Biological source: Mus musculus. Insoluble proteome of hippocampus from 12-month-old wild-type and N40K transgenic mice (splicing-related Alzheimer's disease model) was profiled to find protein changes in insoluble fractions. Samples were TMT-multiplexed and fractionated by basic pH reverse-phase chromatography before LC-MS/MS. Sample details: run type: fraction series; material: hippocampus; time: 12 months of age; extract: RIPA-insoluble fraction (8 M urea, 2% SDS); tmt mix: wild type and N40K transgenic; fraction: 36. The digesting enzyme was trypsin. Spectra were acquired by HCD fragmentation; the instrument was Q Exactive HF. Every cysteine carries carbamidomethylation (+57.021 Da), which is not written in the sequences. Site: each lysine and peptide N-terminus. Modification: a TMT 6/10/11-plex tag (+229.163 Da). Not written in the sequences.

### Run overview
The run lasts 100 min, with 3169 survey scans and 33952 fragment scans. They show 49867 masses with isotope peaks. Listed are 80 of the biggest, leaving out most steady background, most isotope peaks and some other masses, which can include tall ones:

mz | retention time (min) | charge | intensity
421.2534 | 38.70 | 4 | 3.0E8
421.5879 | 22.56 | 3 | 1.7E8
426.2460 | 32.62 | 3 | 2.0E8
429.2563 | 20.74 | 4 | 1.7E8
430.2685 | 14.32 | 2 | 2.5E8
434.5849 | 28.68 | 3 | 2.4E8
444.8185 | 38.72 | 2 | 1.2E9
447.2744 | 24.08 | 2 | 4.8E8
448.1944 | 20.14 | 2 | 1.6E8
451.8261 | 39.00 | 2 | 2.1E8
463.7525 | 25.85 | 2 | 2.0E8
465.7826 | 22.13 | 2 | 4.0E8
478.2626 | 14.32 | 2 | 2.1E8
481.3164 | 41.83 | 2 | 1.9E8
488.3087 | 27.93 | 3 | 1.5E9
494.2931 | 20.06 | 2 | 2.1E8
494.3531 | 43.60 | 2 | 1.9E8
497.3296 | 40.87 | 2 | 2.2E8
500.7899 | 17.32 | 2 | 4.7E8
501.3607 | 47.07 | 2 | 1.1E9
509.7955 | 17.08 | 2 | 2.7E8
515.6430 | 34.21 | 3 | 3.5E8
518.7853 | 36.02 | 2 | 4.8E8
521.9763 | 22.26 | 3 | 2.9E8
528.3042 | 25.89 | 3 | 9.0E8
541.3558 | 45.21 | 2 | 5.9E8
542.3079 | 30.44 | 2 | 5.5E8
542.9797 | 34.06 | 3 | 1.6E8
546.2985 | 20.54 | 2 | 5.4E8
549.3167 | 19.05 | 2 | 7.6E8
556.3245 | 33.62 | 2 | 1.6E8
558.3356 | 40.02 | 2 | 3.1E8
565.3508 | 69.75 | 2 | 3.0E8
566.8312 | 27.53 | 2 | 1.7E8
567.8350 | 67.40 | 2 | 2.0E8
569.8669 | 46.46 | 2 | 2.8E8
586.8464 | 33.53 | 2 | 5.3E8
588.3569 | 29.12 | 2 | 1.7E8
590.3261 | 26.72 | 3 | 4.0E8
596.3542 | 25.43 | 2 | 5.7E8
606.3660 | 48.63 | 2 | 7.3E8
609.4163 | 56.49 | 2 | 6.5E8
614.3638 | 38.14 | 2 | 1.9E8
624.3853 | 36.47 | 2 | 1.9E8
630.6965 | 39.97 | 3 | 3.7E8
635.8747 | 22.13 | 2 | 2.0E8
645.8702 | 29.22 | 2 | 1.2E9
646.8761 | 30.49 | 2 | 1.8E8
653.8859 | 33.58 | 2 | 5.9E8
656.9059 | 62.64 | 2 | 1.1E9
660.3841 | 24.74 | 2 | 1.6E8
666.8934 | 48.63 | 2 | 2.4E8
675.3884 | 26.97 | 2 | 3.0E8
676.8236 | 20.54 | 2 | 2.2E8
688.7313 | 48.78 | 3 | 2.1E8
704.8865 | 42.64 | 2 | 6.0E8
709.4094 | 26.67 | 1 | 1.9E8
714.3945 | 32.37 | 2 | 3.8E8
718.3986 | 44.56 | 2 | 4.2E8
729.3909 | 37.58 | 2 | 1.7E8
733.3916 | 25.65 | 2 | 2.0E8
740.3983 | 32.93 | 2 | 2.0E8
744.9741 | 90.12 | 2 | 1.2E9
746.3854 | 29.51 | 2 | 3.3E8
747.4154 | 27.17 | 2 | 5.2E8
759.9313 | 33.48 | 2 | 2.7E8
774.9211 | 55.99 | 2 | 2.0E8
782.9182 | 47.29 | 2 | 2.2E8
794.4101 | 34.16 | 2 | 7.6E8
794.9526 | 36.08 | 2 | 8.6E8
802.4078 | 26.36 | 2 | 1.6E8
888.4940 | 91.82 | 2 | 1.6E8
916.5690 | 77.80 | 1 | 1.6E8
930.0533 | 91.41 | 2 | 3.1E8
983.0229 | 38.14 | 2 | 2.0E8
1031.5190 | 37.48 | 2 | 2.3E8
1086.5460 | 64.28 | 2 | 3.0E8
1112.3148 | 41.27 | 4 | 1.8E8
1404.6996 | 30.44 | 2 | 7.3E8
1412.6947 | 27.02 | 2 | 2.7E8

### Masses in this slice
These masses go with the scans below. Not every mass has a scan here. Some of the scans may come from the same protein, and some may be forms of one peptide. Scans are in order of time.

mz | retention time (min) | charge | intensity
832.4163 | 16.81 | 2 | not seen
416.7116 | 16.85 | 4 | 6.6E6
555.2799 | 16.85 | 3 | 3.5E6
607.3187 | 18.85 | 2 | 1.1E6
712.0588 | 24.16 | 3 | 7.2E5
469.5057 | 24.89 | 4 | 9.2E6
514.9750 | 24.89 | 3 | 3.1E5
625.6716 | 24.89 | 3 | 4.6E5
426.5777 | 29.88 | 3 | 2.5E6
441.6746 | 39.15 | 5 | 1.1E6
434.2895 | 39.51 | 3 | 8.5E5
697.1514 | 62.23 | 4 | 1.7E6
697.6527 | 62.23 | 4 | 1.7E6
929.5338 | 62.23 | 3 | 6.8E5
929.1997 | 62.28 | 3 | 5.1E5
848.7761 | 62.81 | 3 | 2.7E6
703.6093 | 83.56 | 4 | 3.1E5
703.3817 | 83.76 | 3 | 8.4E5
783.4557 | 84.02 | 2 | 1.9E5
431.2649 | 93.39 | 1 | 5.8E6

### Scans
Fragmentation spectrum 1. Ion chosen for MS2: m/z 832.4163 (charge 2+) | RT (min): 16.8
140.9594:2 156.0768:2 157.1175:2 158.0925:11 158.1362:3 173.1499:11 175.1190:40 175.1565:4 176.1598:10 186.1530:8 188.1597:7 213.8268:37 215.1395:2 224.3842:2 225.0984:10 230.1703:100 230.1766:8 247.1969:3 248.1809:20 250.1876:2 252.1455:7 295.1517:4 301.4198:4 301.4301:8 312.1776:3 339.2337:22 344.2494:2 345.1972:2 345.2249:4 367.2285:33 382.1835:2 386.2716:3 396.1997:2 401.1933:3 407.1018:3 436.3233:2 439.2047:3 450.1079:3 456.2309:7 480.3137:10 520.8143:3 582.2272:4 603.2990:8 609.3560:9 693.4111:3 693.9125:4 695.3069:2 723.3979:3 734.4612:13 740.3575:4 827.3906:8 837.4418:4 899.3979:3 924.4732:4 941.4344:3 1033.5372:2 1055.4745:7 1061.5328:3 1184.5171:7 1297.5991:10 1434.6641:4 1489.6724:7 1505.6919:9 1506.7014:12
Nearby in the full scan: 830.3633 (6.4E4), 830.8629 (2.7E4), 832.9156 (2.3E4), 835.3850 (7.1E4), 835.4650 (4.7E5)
Labelled peaks: y1 +R at 175.12, y2 +H at 312.18, y4 +GS at 456.23, y5 +F at 603.30, y6 +H at 740.36, y7 +S at 827.39, y8 +N at 941.43, y9 +N at 1055.47, y10 +E at 1184.52, y11 +L at 1297.60, b1 +H at 367.23, b2 +L at 480.31, b3 +E at 609.36, b4 +N at 723.40, b5 +N at 837.44, b6 +S at 924.47, b7 +H at 1061.53, y1-NH3 at 158.09, y2-NH3 at 295.15, y3-NH3 at 382.18, y4-NH3 at 439.20, a1 at 339.23, a7 at 1033.54, cleaved tag at 230.17
Suggested sequence: HLENNSHFGSHR
ID confidence: 99%
Runners-up: none
Protein: ATP-dependent RNA helicase A (Dhx9, O70133)

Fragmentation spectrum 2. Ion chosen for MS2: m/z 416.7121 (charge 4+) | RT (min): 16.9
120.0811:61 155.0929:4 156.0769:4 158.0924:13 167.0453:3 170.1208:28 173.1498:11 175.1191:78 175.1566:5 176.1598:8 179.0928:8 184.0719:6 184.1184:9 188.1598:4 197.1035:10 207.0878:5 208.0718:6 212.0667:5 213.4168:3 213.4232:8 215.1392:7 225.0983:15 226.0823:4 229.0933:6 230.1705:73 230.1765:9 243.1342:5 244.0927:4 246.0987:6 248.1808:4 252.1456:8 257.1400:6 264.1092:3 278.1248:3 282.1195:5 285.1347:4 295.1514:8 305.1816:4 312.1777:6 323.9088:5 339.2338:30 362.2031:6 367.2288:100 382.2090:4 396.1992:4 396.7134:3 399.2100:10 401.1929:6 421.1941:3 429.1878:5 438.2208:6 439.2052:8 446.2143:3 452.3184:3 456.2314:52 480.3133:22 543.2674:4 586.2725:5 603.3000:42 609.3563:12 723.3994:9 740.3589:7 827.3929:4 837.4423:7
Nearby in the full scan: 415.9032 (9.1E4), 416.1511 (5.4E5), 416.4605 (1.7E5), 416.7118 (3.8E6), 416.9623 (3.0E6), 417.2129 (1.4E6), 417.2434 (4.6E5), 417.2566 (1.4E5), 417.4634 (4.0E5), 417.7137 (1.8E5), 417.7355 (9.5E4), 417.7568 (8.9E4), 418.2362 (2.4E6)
Same neutral mass as scan 1, in a different charge state and at about the same time. Shared peaks include that scan's b4, b5, y1, y2, y4, y5, y6 and y7.
Labelled peaks: y1 +R at 175.12, y2 +H at 312.18, y3 +S at 399.21, y4 +G at 456.23, y5 +F at 603.30, y6 +H at 740.36, y7 +S at 827.39, b1 +H at 367.23, b1 2+ at 184.12, b2 +L at 480.31, b3 +E at 609.36, b3 2+ at 305.18, b4 +N at 723.40, b4 2+ at 362.20, b5 +N at 837.44, y1-NH3 at 158.09, y2-NH3 at 295.15, y4-H2O at 438.22, y4-NH3 at 439.21, y5-NH3 at 586.27, a1 at 339.23, a2 at 452.32, SH-CO internal at 197.10, SH-H2O internal at 207.09, LE-CO internal at 215.14, SH internal at 225.10, EN-H2O internal at 226.08, NN internal at 229.09, LE internal at 243.13, EN internal at 244.09, HF-CO internal at 257.14, GSH-H2O internal at 264.11, GSH internal at 282.12, HF internal at 285.13, SHFG internal at 429.19, imm. F at 120.08, cleaved tag at 230.17
Suggested sequence: HLENNSHFGSHR
ID confidence: 99%
Runners-up: none
Protein: ATP-dependent RNA helicase A (Dhx9, O70133)

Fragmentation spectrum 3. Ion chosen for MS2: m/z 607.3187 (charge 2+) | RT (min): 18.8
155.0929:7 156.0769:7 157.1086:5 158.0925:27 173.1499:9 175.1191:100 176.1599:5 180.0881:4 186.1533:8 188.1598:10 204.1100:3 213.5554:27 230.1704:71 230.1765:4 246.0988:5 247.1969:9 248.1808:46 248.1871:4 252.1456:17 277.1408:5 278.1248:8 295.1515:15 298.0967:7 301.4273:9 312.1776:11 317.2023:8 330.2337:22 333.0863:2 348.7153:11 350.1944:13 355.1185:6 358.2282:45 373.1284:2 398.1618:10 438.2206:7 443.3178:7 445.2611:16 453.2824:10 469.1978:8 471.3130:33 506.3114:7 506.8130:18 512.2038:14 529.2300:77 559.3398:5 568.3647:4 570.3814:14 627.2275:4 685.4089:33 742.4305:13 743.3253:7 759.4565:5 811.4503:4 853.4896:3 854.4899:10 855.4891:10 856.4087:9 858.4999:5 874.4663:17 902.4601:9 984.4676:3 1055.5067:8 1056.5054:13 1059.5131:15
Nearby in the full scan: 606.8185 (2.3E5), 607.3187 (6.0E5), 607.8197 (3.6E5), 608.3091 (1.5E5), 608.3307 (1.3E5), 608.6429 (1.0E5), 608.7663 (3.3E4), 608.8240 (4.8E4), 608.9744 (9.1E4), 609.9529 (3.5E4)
Labelled peaks: y1 +R at 175.12, y2 +H at 312.18, y4 +GC at 529.23, y6 +VD at 743.33, y7 +L at 856.41, b1 +Q at 358.23, b2 +L at 471.31, b3 +V at 570.38, b4 +D at 685.41, b5 +G at 742.43, b6 +C at 902.46, y1-H2O at 157.11, y1-NH3 at 158.09, y2-NH3 at 295.15, y4-NH3 at 512.20, y5-NH3 at 627.23, a1 at 330.23, a2 at 443.32, a6 at 874.47, CH internal at 298.10, DGC internal at 333.09, GCH internal at 355.12, cleaved tag at 230.17
Suggested sequence: QLVDGCHR
ID confidence: 99%
Runners-up: none
Protein: Alpha-1-syntrophin (Snta1, Q61234)

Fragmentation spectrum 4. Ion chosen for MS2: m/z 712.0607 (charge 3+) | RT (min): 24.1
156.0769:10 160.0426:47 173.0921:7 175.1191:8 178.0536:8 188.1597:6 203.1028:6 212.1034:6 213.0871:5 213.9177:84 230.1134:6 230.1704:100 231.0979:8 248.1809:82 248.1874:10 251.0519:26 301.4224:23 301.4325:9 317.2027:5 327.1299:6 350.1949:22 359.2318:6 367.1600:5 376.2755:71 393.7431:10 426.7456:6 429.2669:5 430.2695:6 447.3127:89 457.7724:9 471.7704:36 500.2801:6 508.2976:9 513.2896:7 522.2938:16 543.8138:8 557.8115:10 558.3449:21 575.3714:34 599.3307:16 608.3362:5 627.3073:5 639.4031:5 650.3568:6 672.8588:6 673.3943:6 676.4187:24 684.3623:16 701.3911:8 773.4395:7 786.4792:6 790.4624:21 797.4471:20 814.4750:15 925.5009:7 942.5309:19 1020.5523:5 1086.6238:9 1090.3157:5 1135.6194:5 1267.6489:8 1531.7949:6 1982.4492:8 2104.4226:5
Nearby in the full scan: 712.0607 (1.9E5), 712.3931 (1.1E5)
Labelled peaks: y1 +K at 376.28, y2 +A at 447.31, y3 +Q at 575.37, y4 +T at 676.42, y5 +N at 790.46, y7 +TE at 1020.55, b4 at 701.39, b5 +L at 814.48, b6 +Q at 942.53, b6 2+ at 471.77, b7 2+ +T at 522.29, b8 2+ +A at 557.81, b9 2+ +T at 608.34, b10 2+ +E at 672.86, y3-NH3 at 558.34, y5-NH3 at 773.44, b4-NH3 at 684.36, b5-NH3 at 797.45, b6-NH3 at 925.50, b7-H2O 2+ at 513.29, b9-H2O 2+ at 599.33, a4 at 673.39, a5 at 786.48, TA internal at 173.09, TE-CO internal at 203.10, QT-H2O internal at 212.10, TE-H2O internal at 213.09, QT internal at 230.11, TE internal at 231.10, cleaved tag at 230.17
Suggested sequence: RNNSLQTATENTQAK
ID confidence: 99%
Runners-up: none
Protein: peptidylprolyl isomerase (Fkbp15, B2RQ18)

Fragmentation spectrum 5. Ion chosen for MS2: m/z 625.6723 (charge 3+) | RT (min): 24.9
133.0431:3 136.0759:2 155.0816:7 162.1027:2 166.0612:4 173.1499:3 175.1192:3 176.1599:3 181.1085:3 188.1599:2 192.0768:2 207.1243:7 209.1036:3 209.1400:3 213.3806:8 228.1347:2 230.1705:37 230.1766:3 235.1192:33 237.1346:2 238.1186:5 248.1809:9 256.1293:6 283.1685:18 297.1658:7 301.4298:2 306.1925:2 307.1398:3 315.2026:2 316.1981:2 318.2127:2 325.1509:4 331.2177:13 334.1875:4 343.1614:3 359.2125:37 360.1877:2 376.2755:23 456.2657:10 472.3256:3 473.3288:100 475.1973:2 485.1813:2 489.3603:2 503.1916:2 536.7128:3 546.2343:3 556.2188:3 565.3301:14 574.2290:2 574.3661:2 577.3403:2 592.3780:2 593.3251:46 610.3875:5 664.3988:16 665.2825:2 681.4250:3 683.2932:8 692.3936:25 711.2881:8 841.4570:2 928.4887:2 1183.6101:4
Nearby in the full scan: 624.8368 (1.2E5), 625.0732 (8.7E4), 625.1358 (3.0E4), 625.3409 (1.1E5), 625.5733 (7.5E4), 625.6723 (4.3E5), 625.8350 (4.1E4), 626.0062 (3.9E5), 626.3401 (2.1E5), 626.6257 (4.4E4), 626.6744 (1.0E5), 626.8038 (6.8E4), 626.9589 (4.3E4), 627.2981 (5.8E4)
Labelled peaks: y1 +K at 376.28, y2 +P at 473.33, y3 +H at 610.39, y4 +A at 681.43, y5 +C at 841.46, y6 +S at 928.49, y9 +PGT at 1183.61, b1 +E at 359.21, b2 +P at 456.27, b3 +H at 593.33, b3 2+ at 297.17, b4 +V at 692.39, y3-H2O at 592.38, y4-NH3 at 664.40, a1 at 331.22, a3 at 565.33, PG internal at 155.08, AH-CO internal at 181.11, PH-CO internal at 207.12, AH internal at 209.10, HV-CO internal at 209.14, PH internal at 235.12, HV internal at 237.13, PGT-H2O internal at 238.12, PGT internal at 256.13, PHV internal at 334.19, PGTS internal at 343.16, PGTSC internal at 503.19, PGTSCA internal at 574.23, imm. C(cam) at 133.04, cleaved tag at 230.17
Suggested sequence: EPHVPGTSCAHPK
ID confidence: 99%
Runners-up: none
Protein: Shiftless antiviral inhibitor of ribosomal frameshifting protein homolog (Shfl, Q8CAK3)

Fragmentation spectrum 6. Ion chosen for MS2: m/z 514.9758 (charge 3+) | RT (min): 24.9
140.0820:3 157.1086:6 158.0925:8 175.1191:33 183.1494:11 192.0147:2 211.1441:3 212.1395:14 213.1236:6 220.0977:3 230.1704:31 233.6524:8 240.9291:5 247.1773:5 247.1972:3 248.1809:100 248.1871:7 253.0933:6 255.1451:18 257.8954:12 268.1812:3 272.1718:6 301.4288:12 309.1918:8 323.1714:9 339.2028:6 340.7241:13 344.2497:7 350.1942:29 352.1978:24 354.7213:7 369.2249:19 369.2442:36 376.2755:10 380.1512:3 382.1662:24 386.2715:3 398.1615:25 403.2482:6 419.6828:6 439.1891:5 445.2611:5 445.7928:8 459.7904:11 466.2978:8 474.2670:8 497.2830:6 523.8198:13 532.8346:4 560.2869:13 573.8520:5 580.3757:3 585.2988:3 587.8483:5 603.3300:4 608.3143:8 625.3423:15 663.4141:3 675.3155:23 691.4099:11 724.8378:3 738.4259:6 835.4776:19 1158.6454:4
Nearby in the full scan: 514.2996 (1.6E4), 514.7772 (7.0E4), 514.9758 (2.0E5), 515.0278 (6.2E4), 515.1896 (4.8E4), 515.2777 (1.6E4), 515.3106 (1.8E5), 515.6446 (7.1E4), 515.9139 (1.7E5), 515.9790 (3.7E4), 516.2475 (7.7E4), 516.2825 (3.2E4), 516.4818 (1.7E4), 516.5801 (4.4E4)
Labelled peaks: y1 +R at 175.12, y2 +P at 272.17, y3 +P at 369.22, y4 +Q at 497.28, y5 +Q at 625.34, y6 +I at 738.43, y7 +P at 835.48, b1 +R at 386.27, b3 +PP at 580.38, b4 2+ +Q at 354.72, b5 2+ +P at 403.25, b6 2+ +I at 459.79, b7 2+ +Q at 523.82, b8 2+ +Q at 587.85, y1-H2O at 157.11, y1-NH3 at 158.09, y2-NH3 at 255.15, y3-NH3 at 352.20, y5-NH3 at 608.31, b2-NH3 at 466.30, b2-NH3 2+ at 233.65, b4-NH3 at 691.41, PPQ internal at 323.17, QPI internal at 339.20, cleaved tag at 230.17
Suggested sequence: RPPQPIQQPPR
ID confidence: 99%
Runners-up: none
Protein: Disintegrin and metalloproteinase domain-containing protein 10 (Adam10, O35598)

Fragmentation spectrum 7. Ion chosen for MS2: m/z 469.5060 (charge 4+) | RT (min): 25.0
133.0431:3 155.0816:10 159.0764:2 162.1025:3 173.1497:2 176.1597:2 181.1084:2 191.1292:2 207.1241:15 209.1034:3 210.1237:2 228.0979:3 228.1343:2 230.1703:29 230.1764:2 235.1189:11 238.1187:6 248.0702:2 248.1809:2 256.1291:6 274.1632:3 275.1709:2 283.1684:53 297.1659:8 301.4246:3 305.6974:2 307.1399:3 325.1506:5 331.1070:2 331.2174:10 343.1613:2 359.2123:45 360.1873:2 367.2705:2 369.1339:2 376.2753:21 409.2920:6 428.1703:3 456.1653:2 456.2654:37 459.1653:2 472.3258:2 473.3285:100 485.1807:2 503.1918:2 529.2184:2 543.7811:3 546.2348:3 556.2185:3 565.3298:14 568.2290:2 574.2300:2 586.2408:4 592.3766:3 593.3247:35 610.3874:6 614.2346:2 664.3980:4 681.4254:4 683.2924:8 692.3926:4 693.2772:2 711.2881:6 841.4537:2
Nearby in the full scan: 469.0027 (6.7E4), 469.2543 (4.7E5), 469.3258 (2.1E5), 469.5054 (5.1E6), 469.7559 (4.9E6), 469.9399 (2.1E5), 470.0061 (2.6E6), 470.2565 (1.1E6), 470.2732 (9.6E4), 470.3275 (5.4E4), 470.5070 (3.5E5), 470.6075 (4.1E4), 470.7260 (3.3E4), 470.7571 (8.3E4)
Same neutral mass as scan 5, at another charge and at about the same time. Shared peaks include that scan's b3, b3 2+, b4, y1, y2, y3, y4 and y5.
Labelled peaks: y1 +K at 376.28, y2 +P at 473.33, y3 +H at 610.39, y3 2+ at 305.70, y4 +A at 681.43, y5 +C at 841.45, y8 2+ +GTS at 543.78, b1 +E at 359.21, b2 +P at 456.27, b3 +H at 593.32, b3 2+ at 297.17, b4 +V at 692.39, y3-H2O at 592.38, y4-NH3 at 664.40, a1 at 331.22, a3 at 565.33, PG internal at 155.08, GT internal at 159.08, AH-CO internal at 181.11, PH-CO internal at 207.12, AH internal at 209.10, PH internal at 235.12, PGT-H2O internal at 238.12, SC internal at 248.07, PGT internal at 256.13, PGTS internal at 343.16, CAH internal at 369.13, SCAH internal at 456.17, PGTSC internal at 503.19, PGTSCA internal at 574.23, imm. C(cam) at 133.04, cleaved tag at 230.17
Suggested sequence: EPHVPGTSCAHPK
ID confidence: 99%
Runners-up: none
Protein: Shiftless antiviral inhibitor of ribosomal frameshifting protein homolog (Shfl, Q8CAK3)

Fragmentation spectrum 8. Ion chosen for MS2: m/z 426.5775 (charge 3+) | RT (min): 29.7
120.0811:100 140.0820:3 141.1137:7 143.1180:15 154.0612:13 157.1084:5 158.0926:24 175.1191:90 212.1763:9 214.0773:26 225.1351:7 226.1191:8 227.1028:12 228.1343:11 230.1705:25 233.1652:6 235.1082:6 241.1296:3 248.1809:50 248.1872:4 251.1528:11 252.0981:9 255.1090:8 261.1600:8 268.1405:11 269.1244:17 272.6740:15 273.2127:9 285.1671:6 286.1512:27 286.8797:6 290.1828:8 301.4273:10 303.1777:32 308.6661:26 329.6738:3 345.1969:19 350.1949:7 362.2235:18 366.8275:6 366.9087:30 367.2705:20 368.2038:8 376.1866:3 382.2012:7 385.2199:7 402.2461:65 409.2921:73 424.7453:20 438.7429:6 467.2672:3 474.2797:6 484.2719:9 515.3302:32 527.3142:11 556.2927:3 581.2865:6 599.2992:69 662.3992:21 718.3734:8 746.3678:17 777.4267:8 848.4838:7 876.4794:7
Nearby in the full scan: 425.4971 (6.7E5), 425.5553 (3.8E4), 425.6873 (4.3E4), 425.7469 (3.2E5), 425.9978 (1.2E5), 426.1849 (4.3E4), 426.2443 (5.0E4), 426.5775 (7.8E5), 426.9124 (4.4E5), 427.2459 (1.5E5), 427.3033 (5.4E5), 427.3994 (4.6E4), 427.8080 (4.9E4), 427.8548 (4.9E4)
Labelled peaks: y1 +R at 175.12, y2 +Q at 303.18, y3 +V at 402.25, y4 +L at 515.33, y5 +F at 662.40, y6 +D at 777.43, y7 2+ +R at 467.27, b1 +D at 345.20, b2 2+ +R at 251.15, b3 2+ +D at 308.67, b4 2+ +F at 382.20, b5 +L at 876.48, b5 2+ at 438.74, y1-H2O at 157.11, y1-NH3 at 158.09, y2-H2O at 285.17, y2-NH3 at 286.15, y3-NH3 at 385.22, b2-NH3 at 484.27, b3-NH3 at 599.30, b4-NH3 at 746.37, a5 at 848.48, VQ internal at 228.13, FL-CO internal at 233.17, FL internal at 261.16, DFL internal at 376.19, imm. F at 120.08, cleaved tag at 230.17
Suggested sequence: DRDFLVQR
ID confidence: 99%
Runners-up: none
Protein: TBC1 domain family member 9 (Tbc1d9, Q3UYK3) (or a close relative)

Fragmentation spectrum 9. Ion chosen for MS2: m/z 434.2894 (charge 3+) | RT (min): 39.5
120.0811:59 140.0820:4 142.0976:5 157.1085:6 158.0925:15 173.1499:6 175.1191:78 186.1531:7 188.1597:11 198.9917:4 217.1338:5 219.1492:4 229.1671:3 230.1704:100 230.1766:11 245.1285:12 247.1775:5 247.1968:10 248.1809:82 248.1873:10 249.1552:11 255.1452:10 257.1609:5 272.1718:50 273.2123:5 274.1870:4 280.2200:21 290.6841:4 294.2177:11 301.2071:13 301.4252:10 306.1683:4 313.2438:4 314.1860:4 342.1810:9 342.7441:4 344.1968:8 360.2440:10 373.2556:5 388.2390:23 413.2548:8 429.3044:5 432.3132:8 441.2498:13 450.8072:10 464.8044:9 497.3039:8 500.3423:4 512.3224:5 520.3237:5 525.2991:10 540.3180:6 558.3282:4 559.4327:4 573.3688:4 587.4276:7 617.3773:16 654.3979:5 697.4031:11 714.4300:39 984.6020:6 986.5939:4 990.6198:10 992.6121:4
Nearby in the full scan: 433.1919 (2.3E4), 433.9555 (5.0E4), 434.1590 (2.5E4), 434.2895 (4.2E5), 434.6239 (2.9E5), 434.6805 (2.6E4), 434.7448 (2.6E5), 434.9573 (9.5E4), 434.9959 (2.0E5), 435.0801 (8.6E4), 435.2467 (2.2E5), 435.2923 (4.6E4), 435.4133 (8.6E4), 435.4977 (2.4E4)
Labelled peaks: y1 +R at 175.12, y2 +V at 274.19, y3 +V at 373.26, y4 +F at 520.32, y5 +P at 617.38, y6 +P at 714.43, b1 +K at 587.43, b1 2+ at 294.22, b2 2+ +P at 342.74, b4 2+ +PF at 464.80, y1-H2O at 157.11, y1-NH3 at 158.09, y2-NH3 at 257.16, y6-NH3 at 697.40, a1 at 559.43, PPF internal at 342.18, PFV internal at 344.20, PPFV internal at 441.25, PPFVV internal at 540.32, imm. F at 120.08, cleaved tag at 230.17
Suggested sequence: KPPFVVR
ID confidence: 99%
Runners-up: none
Protein: Spermatogenesis associated 6-like protein (Spata6l, B2RV46)

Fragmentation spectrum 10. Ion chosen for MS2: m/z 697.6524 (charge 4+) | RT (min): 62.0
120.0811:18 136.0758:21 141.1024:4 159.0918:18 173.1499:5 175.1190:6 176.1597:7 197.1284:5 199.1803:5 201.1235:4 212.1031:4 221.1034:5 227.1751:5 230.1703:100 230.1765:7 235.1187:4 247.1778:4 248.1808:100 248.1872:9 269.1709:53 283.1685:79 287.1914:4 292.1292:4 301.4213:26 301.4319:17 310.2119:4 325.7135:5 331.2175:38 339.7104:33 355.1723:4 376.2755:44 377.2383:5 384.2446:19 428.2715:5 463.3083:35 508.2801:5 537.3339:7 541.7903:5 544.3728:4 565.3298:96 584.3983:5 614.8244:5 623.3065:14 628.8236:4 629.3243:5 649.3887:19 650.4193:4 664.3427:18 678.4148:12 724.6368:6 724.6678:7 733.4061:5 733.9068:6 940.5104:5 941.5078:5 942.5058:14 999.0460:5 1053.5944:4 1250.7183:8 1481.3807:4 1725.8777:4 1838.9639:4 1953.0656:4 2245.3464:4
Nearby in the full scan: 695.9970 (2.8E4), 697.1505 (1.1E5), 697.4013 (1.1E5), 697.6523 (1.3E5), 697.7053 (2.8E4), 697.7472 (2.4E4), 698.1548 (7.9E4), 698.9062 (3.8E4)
Labelled peaks: y1 +K at 376.28, y2 +S at 463.31, y3 +W at 649.39, y5 +YQ at 940.51, y6 +I at 1053.59, y14 2+ at 941.51, b1 +T at 331.22, b2 +P at 428.27, b3 +H at 565.33, b3 2+ at 283.17, b4 +L at 678.41, b4 2+ at 339.71, a3 at 537.33, a4 at 650.42, PV internal at 197.13, LI-CO internal at 199.18, LS internal at 201.12, LI internal at 227.18, PH internal at 235.12, YQ internal at 292.13, PVI internal at 310.21, imm. Y at 136.08, imm. W at 159.09, cleaved tag at 230.17
Suggested sequence: TPHLILSSSSQRPVIYQWSK picked at isotope +2
ID confidence: 99%
Runners-up: none
Protein: Leucine-rich glioma-inactivated protein 1 (Lgi1, Q9JIA1)

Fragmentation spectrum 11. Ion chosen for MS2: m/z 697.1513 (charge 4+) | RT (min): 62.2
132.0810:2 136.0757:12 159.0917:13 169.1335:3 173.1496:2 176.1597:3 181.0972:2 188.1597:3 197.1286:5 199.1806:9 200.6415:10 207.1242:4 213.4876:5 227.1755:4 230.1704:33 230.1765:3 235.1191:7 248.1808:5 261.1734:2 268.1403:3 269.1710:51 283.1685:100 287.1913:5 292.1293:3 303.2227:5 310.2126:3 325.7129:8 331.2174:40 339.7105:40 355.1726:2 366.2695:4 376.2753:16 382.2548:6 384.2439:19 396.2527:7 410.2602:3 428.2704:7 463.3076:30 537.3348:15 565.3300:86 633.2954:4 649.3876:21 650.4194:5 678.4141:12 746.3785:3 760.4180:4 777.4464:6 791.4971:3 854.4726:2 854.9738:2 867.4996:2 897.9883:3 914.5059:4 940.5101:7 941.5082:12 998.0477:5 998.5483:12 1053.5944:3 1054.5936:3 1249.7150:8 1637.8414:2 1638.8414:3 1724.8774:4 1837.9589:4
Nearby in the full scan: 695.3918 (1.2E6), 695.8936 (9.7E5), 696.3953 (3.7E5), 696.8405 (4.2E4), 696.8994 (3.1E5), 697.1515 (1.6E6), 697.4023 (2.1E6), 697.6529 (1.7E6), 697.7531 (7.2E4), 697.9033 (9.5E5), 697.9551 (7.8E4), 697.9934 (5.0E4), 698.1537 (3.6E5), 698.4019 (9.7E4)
Labelled peaks: y1 +K at 376.28, y2 +S at 463.31, y3 +W at 649.39, y4 +Q at 777.45, y5 +Y at 940.51, y6 +I at 1053.59, y8 +PV at 1249.72, y12 2+ at 854.47, y13 2+ +S at 897.99, y14 2+ +S at 941.51, y15 2+ +L at 998.05, y16 2+ +I at 1054.59, b1 +T at 331.22, b2 +P at 428.27, b3 +H at 565.33, b3 2+ at 283.17, b4 +L at 678.41, b4 2+ at 339.71, b5 +I at 791.50, b5 2+ at 396.25, y4-NH3 at 760.42, b2-H2O at 410.26, a1 at 303.22, a3 at 537.33, a4 at 650.42, PV-CO internal at 169.13, PV internal at 197.13, LI-CO internal at 199.18, PH-CO internal at 207.12, LI internal at 227.18, PH internal at 235.12, YQ internal at 292.13, PVI internal at 310.21, imm. Y at 136.08, imm. W at 159.09, cleaved tag at 230.17, y12 2+ iso1 at 854.97, y15 2+ iso1 at 998.55
Suggested sequence: TPHLILSSSSQRPVIYQWSK
ID confidence: 99%
Runners-up: none
Protein: Leucine-rich glioma-inactivated protein 1 (Lgi1, Q9JIA1)

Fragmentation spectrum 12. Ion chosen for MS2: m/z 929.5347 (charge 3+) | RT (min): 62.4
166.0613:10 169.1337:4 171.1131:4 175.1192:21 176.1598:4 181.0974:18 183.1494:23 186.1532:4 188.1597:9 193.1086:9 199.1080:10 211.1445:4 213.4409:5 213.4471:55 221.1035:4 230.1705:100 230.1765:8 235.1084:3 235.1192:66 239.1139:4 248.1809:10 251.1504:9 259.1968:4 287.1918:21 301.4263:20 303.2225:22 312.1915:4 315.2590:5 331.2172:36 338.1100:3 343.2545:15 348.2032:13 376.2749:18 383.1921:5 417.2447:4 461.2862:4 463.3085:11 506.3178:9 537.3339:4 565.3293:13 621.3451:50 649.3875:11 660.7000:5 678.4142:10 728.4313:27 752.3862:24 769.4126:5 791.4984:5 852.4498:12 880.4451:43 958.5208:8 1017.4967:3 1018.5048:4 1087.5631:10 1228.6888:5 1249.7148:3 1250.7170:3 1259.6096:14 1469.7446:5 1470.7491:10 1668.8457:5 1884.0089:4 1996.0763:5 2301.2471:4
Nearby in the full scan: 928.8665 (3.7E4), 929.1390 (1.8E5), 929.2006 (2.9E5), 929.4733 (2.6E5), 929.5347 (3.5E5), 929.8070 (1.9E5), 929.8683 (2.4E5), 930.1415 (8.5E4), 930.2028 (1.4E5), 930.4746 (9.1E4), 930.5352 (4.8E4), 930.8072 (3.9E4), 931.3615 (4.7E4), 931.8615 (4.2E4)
Labelled peaks: y1 +K at 376.27, y2 +S at 463.31, y3 +W at 649.39, y8 at 1249.71, b1 +T at 331.22, b3 +PH at 565.33, b4 +L at 678.41, b5 +I at 791.50, a1 at 303.22, a3 at 537.33, cleaved tag at 230.17, y8 iso1 at 1250.72
Suggested sequence: TPHLILSSSSQRPVIYQWSK picked at isotope +1
ID confidence: 85%
Runners-up: none
Protein: Leucine-rich glioma-inactivated protein 1 (Lgi1, Q9JIA1)

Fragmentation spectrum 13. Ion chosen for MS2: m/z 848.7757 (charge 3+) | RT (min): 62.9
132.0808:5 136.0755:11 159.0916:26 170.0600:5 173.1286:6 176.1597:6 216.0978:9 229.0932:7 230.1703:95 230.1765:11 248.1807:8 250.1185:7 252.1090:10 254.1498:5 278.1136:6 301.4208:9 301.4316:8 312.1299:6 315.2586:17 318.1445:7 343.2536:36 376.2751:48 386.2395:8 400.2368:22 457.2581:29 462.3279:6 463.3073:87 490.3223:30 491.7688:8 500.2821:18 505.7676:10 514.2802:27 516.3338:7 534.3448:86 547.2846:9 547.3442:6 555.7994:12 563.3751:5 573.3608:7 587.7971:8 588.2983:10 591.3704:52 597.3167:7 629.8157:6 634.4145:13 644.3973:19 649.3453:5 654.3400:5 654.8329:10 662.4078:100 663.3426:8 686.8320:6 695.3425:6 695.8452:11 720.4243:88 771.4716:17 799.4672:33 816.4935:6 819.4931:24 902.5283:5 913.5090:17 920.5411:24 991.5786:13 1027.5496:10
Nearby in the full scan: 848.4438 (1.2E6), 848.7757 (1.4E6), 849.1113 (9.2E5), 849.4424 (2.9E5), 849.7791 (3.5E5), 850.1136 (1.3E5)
Labelled peaks: y1 +K at 376.28, y2 +S at 463.31, y3 +A at 534.34, y4 +W at 720.42, y5 +V at 819.49, y6 +T at 920.54, y7 +A at 991.58, b1 +L at 343.25, b2 +F at 490.32, b3 +T at 591.37, b4 +A at 662.41, b5 +H at 799.47, b5 2+ at 400.24, b6 +N at 913.51, b6 2+ at 457.26, b7 +N at 1027.55, b7 2+ at 514.28, b8 2+ +M(+15.99) at 587.80, b10 2+ +TN at 695.34, y3-H2O at 516.33, y6-H2O at 902.53, b3-H2O at 573.36, b4-H2O at 644.40, b7-NH3 2+ at 505.77, b10-NH3 2+ at 686.83, a1 at 315.26, a2 at 462.33, a3 at 563.38, a4 at 634.41, a5 at 771.47, TN internal at 216.10, NN internal at 229.09, NY-CO internal at 250.12, HN internal at 252.11, NY internal at 278.11, imm. Y at 136.08, imm. W at 159.09, cleaved tag at 230.17, b8 2+ iso1 at 588.30, b10 2+ iso1 at 695.85
Suggested sequence: LFTAHNNM(+15.99)TNYATVWASK picked at isotope +1
ID confidence: 85%
Runners-up: none
Protein: ATP-dependent RNA helicase A (Dhx9, O70133)

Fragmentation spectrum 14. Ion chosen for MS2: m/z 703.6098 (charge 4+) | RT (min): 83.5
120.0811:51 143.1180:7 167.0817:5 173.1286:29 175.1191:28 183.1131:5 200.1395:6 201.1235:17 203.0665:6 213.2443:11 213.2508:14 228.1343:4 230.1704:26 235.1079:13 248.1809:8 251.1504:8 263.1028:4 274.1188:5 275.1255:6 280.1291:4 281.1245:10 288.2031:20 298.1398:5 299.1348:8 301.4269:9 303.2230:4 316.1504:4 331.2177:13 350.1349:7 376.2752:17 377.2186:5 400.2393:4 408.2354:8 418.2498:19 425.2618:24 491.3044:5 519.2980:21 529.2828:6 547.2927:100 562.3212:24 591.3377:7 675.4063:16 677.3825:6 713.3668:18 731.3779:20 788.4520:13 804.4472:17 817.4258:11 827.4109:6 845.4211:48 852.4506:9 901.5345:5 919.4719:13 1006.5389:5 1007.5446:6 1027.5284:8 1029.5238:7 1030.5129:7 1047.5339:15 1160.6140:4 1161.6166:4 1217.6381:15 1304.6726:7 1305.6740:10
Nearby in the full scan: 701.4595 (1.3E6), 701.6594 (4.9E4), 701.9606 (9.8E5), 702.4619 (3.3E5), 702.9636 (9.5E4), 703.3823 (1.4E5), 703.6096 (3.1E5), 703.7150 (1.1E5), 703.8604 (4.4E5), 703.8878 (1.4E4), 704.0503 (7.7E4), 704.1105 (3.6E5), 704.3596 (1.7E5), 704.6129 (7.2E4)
Labelled peaks: y1 +R at 175.12, y2 +L at 288.20, y3 +H at 425.26, y4 +H at 562.32, y5 +L at 675.41, y6 +E at 804.45, y7 +D at 919.47, y8 +Q at 1047.53, y9 +I at 1160.61, y10 +G at 1217.64, y11 +S at 1304.67, y14 2+ +SDF at 827.41, b1 +T at 331.22, b2 +S at 418.25, b3 +E at 547.29, b5 +PS at 731.38, b6 +N at 845.42, y3-NH3 at 408.24, y8-H2O at 1029.52, y8-NH3 at 1030.51, b2-H2O at 400.24, b3-H2O at 529.28, b5-H2O at 713.37, b8-H2O at 1027.53, a1 at 303.22, a3 at 519.30, a6 at 817.43, LS-CO internal at 173.13, LS-H2O internal at 183.11, NL-CO internal at 200.14, LS internal at 201.12, SD internal at 203.07, NL internal at 228.13, FS internal at 235.11, LH internal at 251.15, DF internal at 263.10, HH internal at 275.13, PSN-H2O internal at 281.12, ISD-H2O internal at 298.14, PSN internal at 299.13, ISD internal at 316.15, SDF internal at 350.13, imm. F at 120.08, cleaved tag at 230.17, y9 iso1 at 1161.62, y11 iso1 at 1305.67
Suggested sequence: TSEPSNLSISDFSGIQDELHHLR
ID confidence: 99%
Runners-up: none
Protein: Coiled-coil domain-containing protein 136 (Ccdc136, Q3TVA9)
Probable second peptide in the scan: TM(+15.99)LFNIHSLEWDK (3+, m/z 703.38): y1 at 376.28, y2 at 491.30, b3 at 591.34, y3 at 677.38, b5 at 852.45, y6 at 1006.54

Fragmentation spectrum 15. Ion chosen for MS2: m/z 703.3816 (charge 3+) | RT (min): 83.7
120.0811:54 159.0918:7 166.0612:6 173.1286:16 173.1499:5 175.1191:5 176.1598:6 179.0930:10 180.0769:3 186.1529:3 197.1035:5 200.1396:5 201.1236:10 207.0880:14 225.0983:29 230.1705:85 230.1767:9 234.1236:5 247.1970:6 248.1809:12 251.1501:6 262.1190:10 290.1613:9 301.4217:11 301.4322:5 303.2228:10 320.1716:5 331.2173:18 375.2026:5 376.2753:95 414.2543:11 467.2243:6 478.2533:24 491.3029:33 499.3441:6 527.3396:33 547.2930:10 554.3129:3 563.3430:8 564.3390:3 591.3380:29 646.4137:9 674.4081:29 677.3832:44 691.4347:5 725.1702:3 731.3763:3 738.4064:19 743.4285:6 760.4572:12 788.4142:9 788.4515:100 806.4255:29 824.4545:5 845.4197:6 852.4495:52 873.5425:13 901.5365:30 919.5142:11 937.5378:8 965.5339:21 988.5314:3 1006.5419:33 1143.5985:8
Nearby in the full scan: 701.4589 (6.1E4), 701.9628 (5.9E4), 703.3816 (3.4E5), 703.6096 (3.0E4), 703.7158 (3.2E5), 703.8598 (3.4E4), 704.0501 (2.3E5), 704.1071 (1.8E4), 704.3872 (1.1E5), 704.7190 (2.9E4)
Labelled peaks: y1 +K at 376.28, y2 +D at 491.30, y3 +W at 677.38, y4 +E at 806.43, y5 +L at 919.51, y6 +S at 1006.54, y7 +H at 1143.60, b1 +T at 331.22, b2 +M(+15.99) at 478.25, b3 +L at 591.34, b4 +F at 738.41, b5 +N at 852.45, b6 +I at 965.53, y4-H2O at 788.41, y6-H2O at 988.53, b2-CH4SO at 414.25, b3-CH4SO at 527.34, b4-CH4SO at 674.41, b5-CH4SO at 788.45, b6-CH4SO at 901.54, a1 at 303.22, a3 at 563.34, a5 at 824.45, a6 at 937.54, SL-CO internal at 173.13, HS-CO internal at 197.10, SL internal at 201.12, HS-H2O internal at 207.09, HS internal at 225.10, FN-CO internal at 234.12, IH internal at 251.15, FN internal at 262.12, LFN internal at 375.20, HSLE internal at 467.22, imm. F at 120.08, imm. W at 159.09, cleaved tag at 230.17
Suggested sequence: TM(+15.99)LFNIHSLEWDK
ID confidence: 99%
Runners-up: none
Protein: Glycerol kinase (Gk, Q64516) (or a close relative)

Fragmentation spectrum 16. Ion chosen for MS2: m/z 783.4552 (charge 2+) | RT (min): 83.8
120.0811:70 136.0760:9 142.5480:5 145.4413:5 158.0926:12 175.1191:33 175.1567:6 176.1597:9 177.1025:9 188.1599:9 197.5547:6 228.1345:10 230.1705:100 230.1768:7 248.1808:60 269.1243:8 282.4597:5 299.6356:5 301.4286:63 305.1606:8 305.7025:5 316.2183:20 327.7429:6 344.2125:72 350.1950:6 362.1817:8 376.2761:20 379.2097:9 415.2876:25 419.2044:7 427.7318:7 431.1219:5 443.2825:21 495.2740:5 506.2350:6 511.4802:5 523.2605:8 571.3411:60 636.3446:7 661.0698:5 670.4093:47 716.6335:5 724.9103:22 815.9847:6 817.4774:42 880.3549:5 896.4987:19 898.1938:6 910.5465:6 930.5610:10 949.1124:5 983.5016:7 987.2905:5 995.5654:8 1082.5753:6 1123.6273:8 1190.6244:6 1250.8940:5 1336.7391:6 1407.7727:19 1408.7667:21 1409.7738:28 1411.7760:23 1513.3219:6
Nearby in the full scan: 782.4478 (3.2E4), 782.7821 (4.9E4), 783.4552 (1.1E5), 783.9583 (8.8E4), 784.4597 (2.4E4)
Labelled peaks: y1 +R at 175.12, y3 +GF at 379.21, y5 +SG at 523.26, y6 +I at 636.34, y8 +FL at 896.50, y9 +V at 995.57, y10 +Q at 1123.63, b1 +N at 344.21, b2 +V at 443.28, b3 +Q at 571.34, b4 +V at 670.41, b5 +F at 817.48, b6 +L at 930.56, y1-NH3 at 158.09, y2-NH3 at 305.16, y3-NH3 at 362.18, y4-NH3 at 419.20, y5-NH3 at 506.24, a1 at 316.22, a2 at 415.29, VQ internal at 228.13, imm. F at 120.08, cleaved tag at 230.17
Suggested sequence: NVQVFLISGGFR
ID confidence: 99%
Runners-up: none
Protein: Phosphoserine phosphatase (Psph, Q99LS3)

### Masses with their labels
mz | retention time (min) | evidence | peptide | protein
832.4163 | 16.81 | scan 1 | HLENNSHFGSHR | Dhx9
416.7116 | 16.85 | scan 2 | HLENNSHFGSHR | Dhx9
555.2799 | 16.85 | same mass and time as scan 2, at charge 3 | HLENNSHFGSHR | Dhx9
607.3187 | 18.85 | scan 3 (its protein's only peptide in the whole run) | QLVDGCHR | Snta1 (rests on one peptide)
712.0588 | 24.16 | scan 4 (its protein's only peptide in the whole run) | RNNSLQTATENTQAK | Fkbp15 (rests on one peptide)
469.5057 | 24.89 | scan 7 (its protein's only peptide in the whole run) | EPHVPGTSCAHPK | Shfl (rests on one peptide)
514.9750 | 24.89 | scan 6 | RPPQPIQQPPR | Adam10
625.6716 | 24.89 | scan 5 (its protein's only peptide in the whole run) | EPHVPGTSCAHPK | Shfl (rests on one peptide)
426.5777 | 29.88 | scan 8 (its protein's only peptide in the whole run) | DRDFLVQR | Tbc1d9 (or a close relative) (rests on one peptide)
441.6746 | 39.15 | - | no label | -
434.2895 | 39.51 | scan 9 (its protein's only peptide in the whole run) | KPPFVVR | Spata6l (rests on one peptide)
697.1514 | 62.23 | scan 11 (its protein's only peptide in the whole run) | TPHLILSSSSQRPVIYQWSK | Lgi1 (rests on one peptide)
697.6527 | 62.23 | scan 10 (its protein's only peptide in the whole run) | TPHLILSSSSQRPVIYQWSK picked at isotope +2 | Lgi1 (rests on one peptide)
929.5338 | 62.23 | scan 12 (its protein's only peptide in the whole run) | TPHLILSSSSQRPVIYQWSK picked at isotope +1 | Lgi1 (rests on one peptide)
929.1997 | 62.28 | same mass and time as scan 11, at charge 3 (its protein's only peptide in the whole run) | TPHLILSSSSQRPVIYQWSK | Lgi1 (rests on one peptide)
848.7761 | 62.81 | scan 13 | LFTAHNNM(+15.99)TNYATVWASK picked at isotope +1 | Dhx9
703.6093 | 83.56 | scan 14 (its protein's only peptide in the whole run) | TSEPSNLSISDFSGIQDELHHLR | Ccdc136 (rests on one peptide)
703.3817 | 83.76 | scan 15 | TM(+15.99)LFNIHSLEWDK | Gk (or a close relative)
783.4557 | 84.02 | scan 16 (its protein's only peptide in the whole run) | NVQVFLISGGFR | Psph (rests on one peptide)
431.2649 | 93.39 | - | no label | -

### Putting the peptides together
- Scans 1, 2 and 13: 2 peptides of ATP-dependent RNA helicase A (Dhx9, O70133). These scans cover residues 671-682 and 740-757 of its 1380 residues.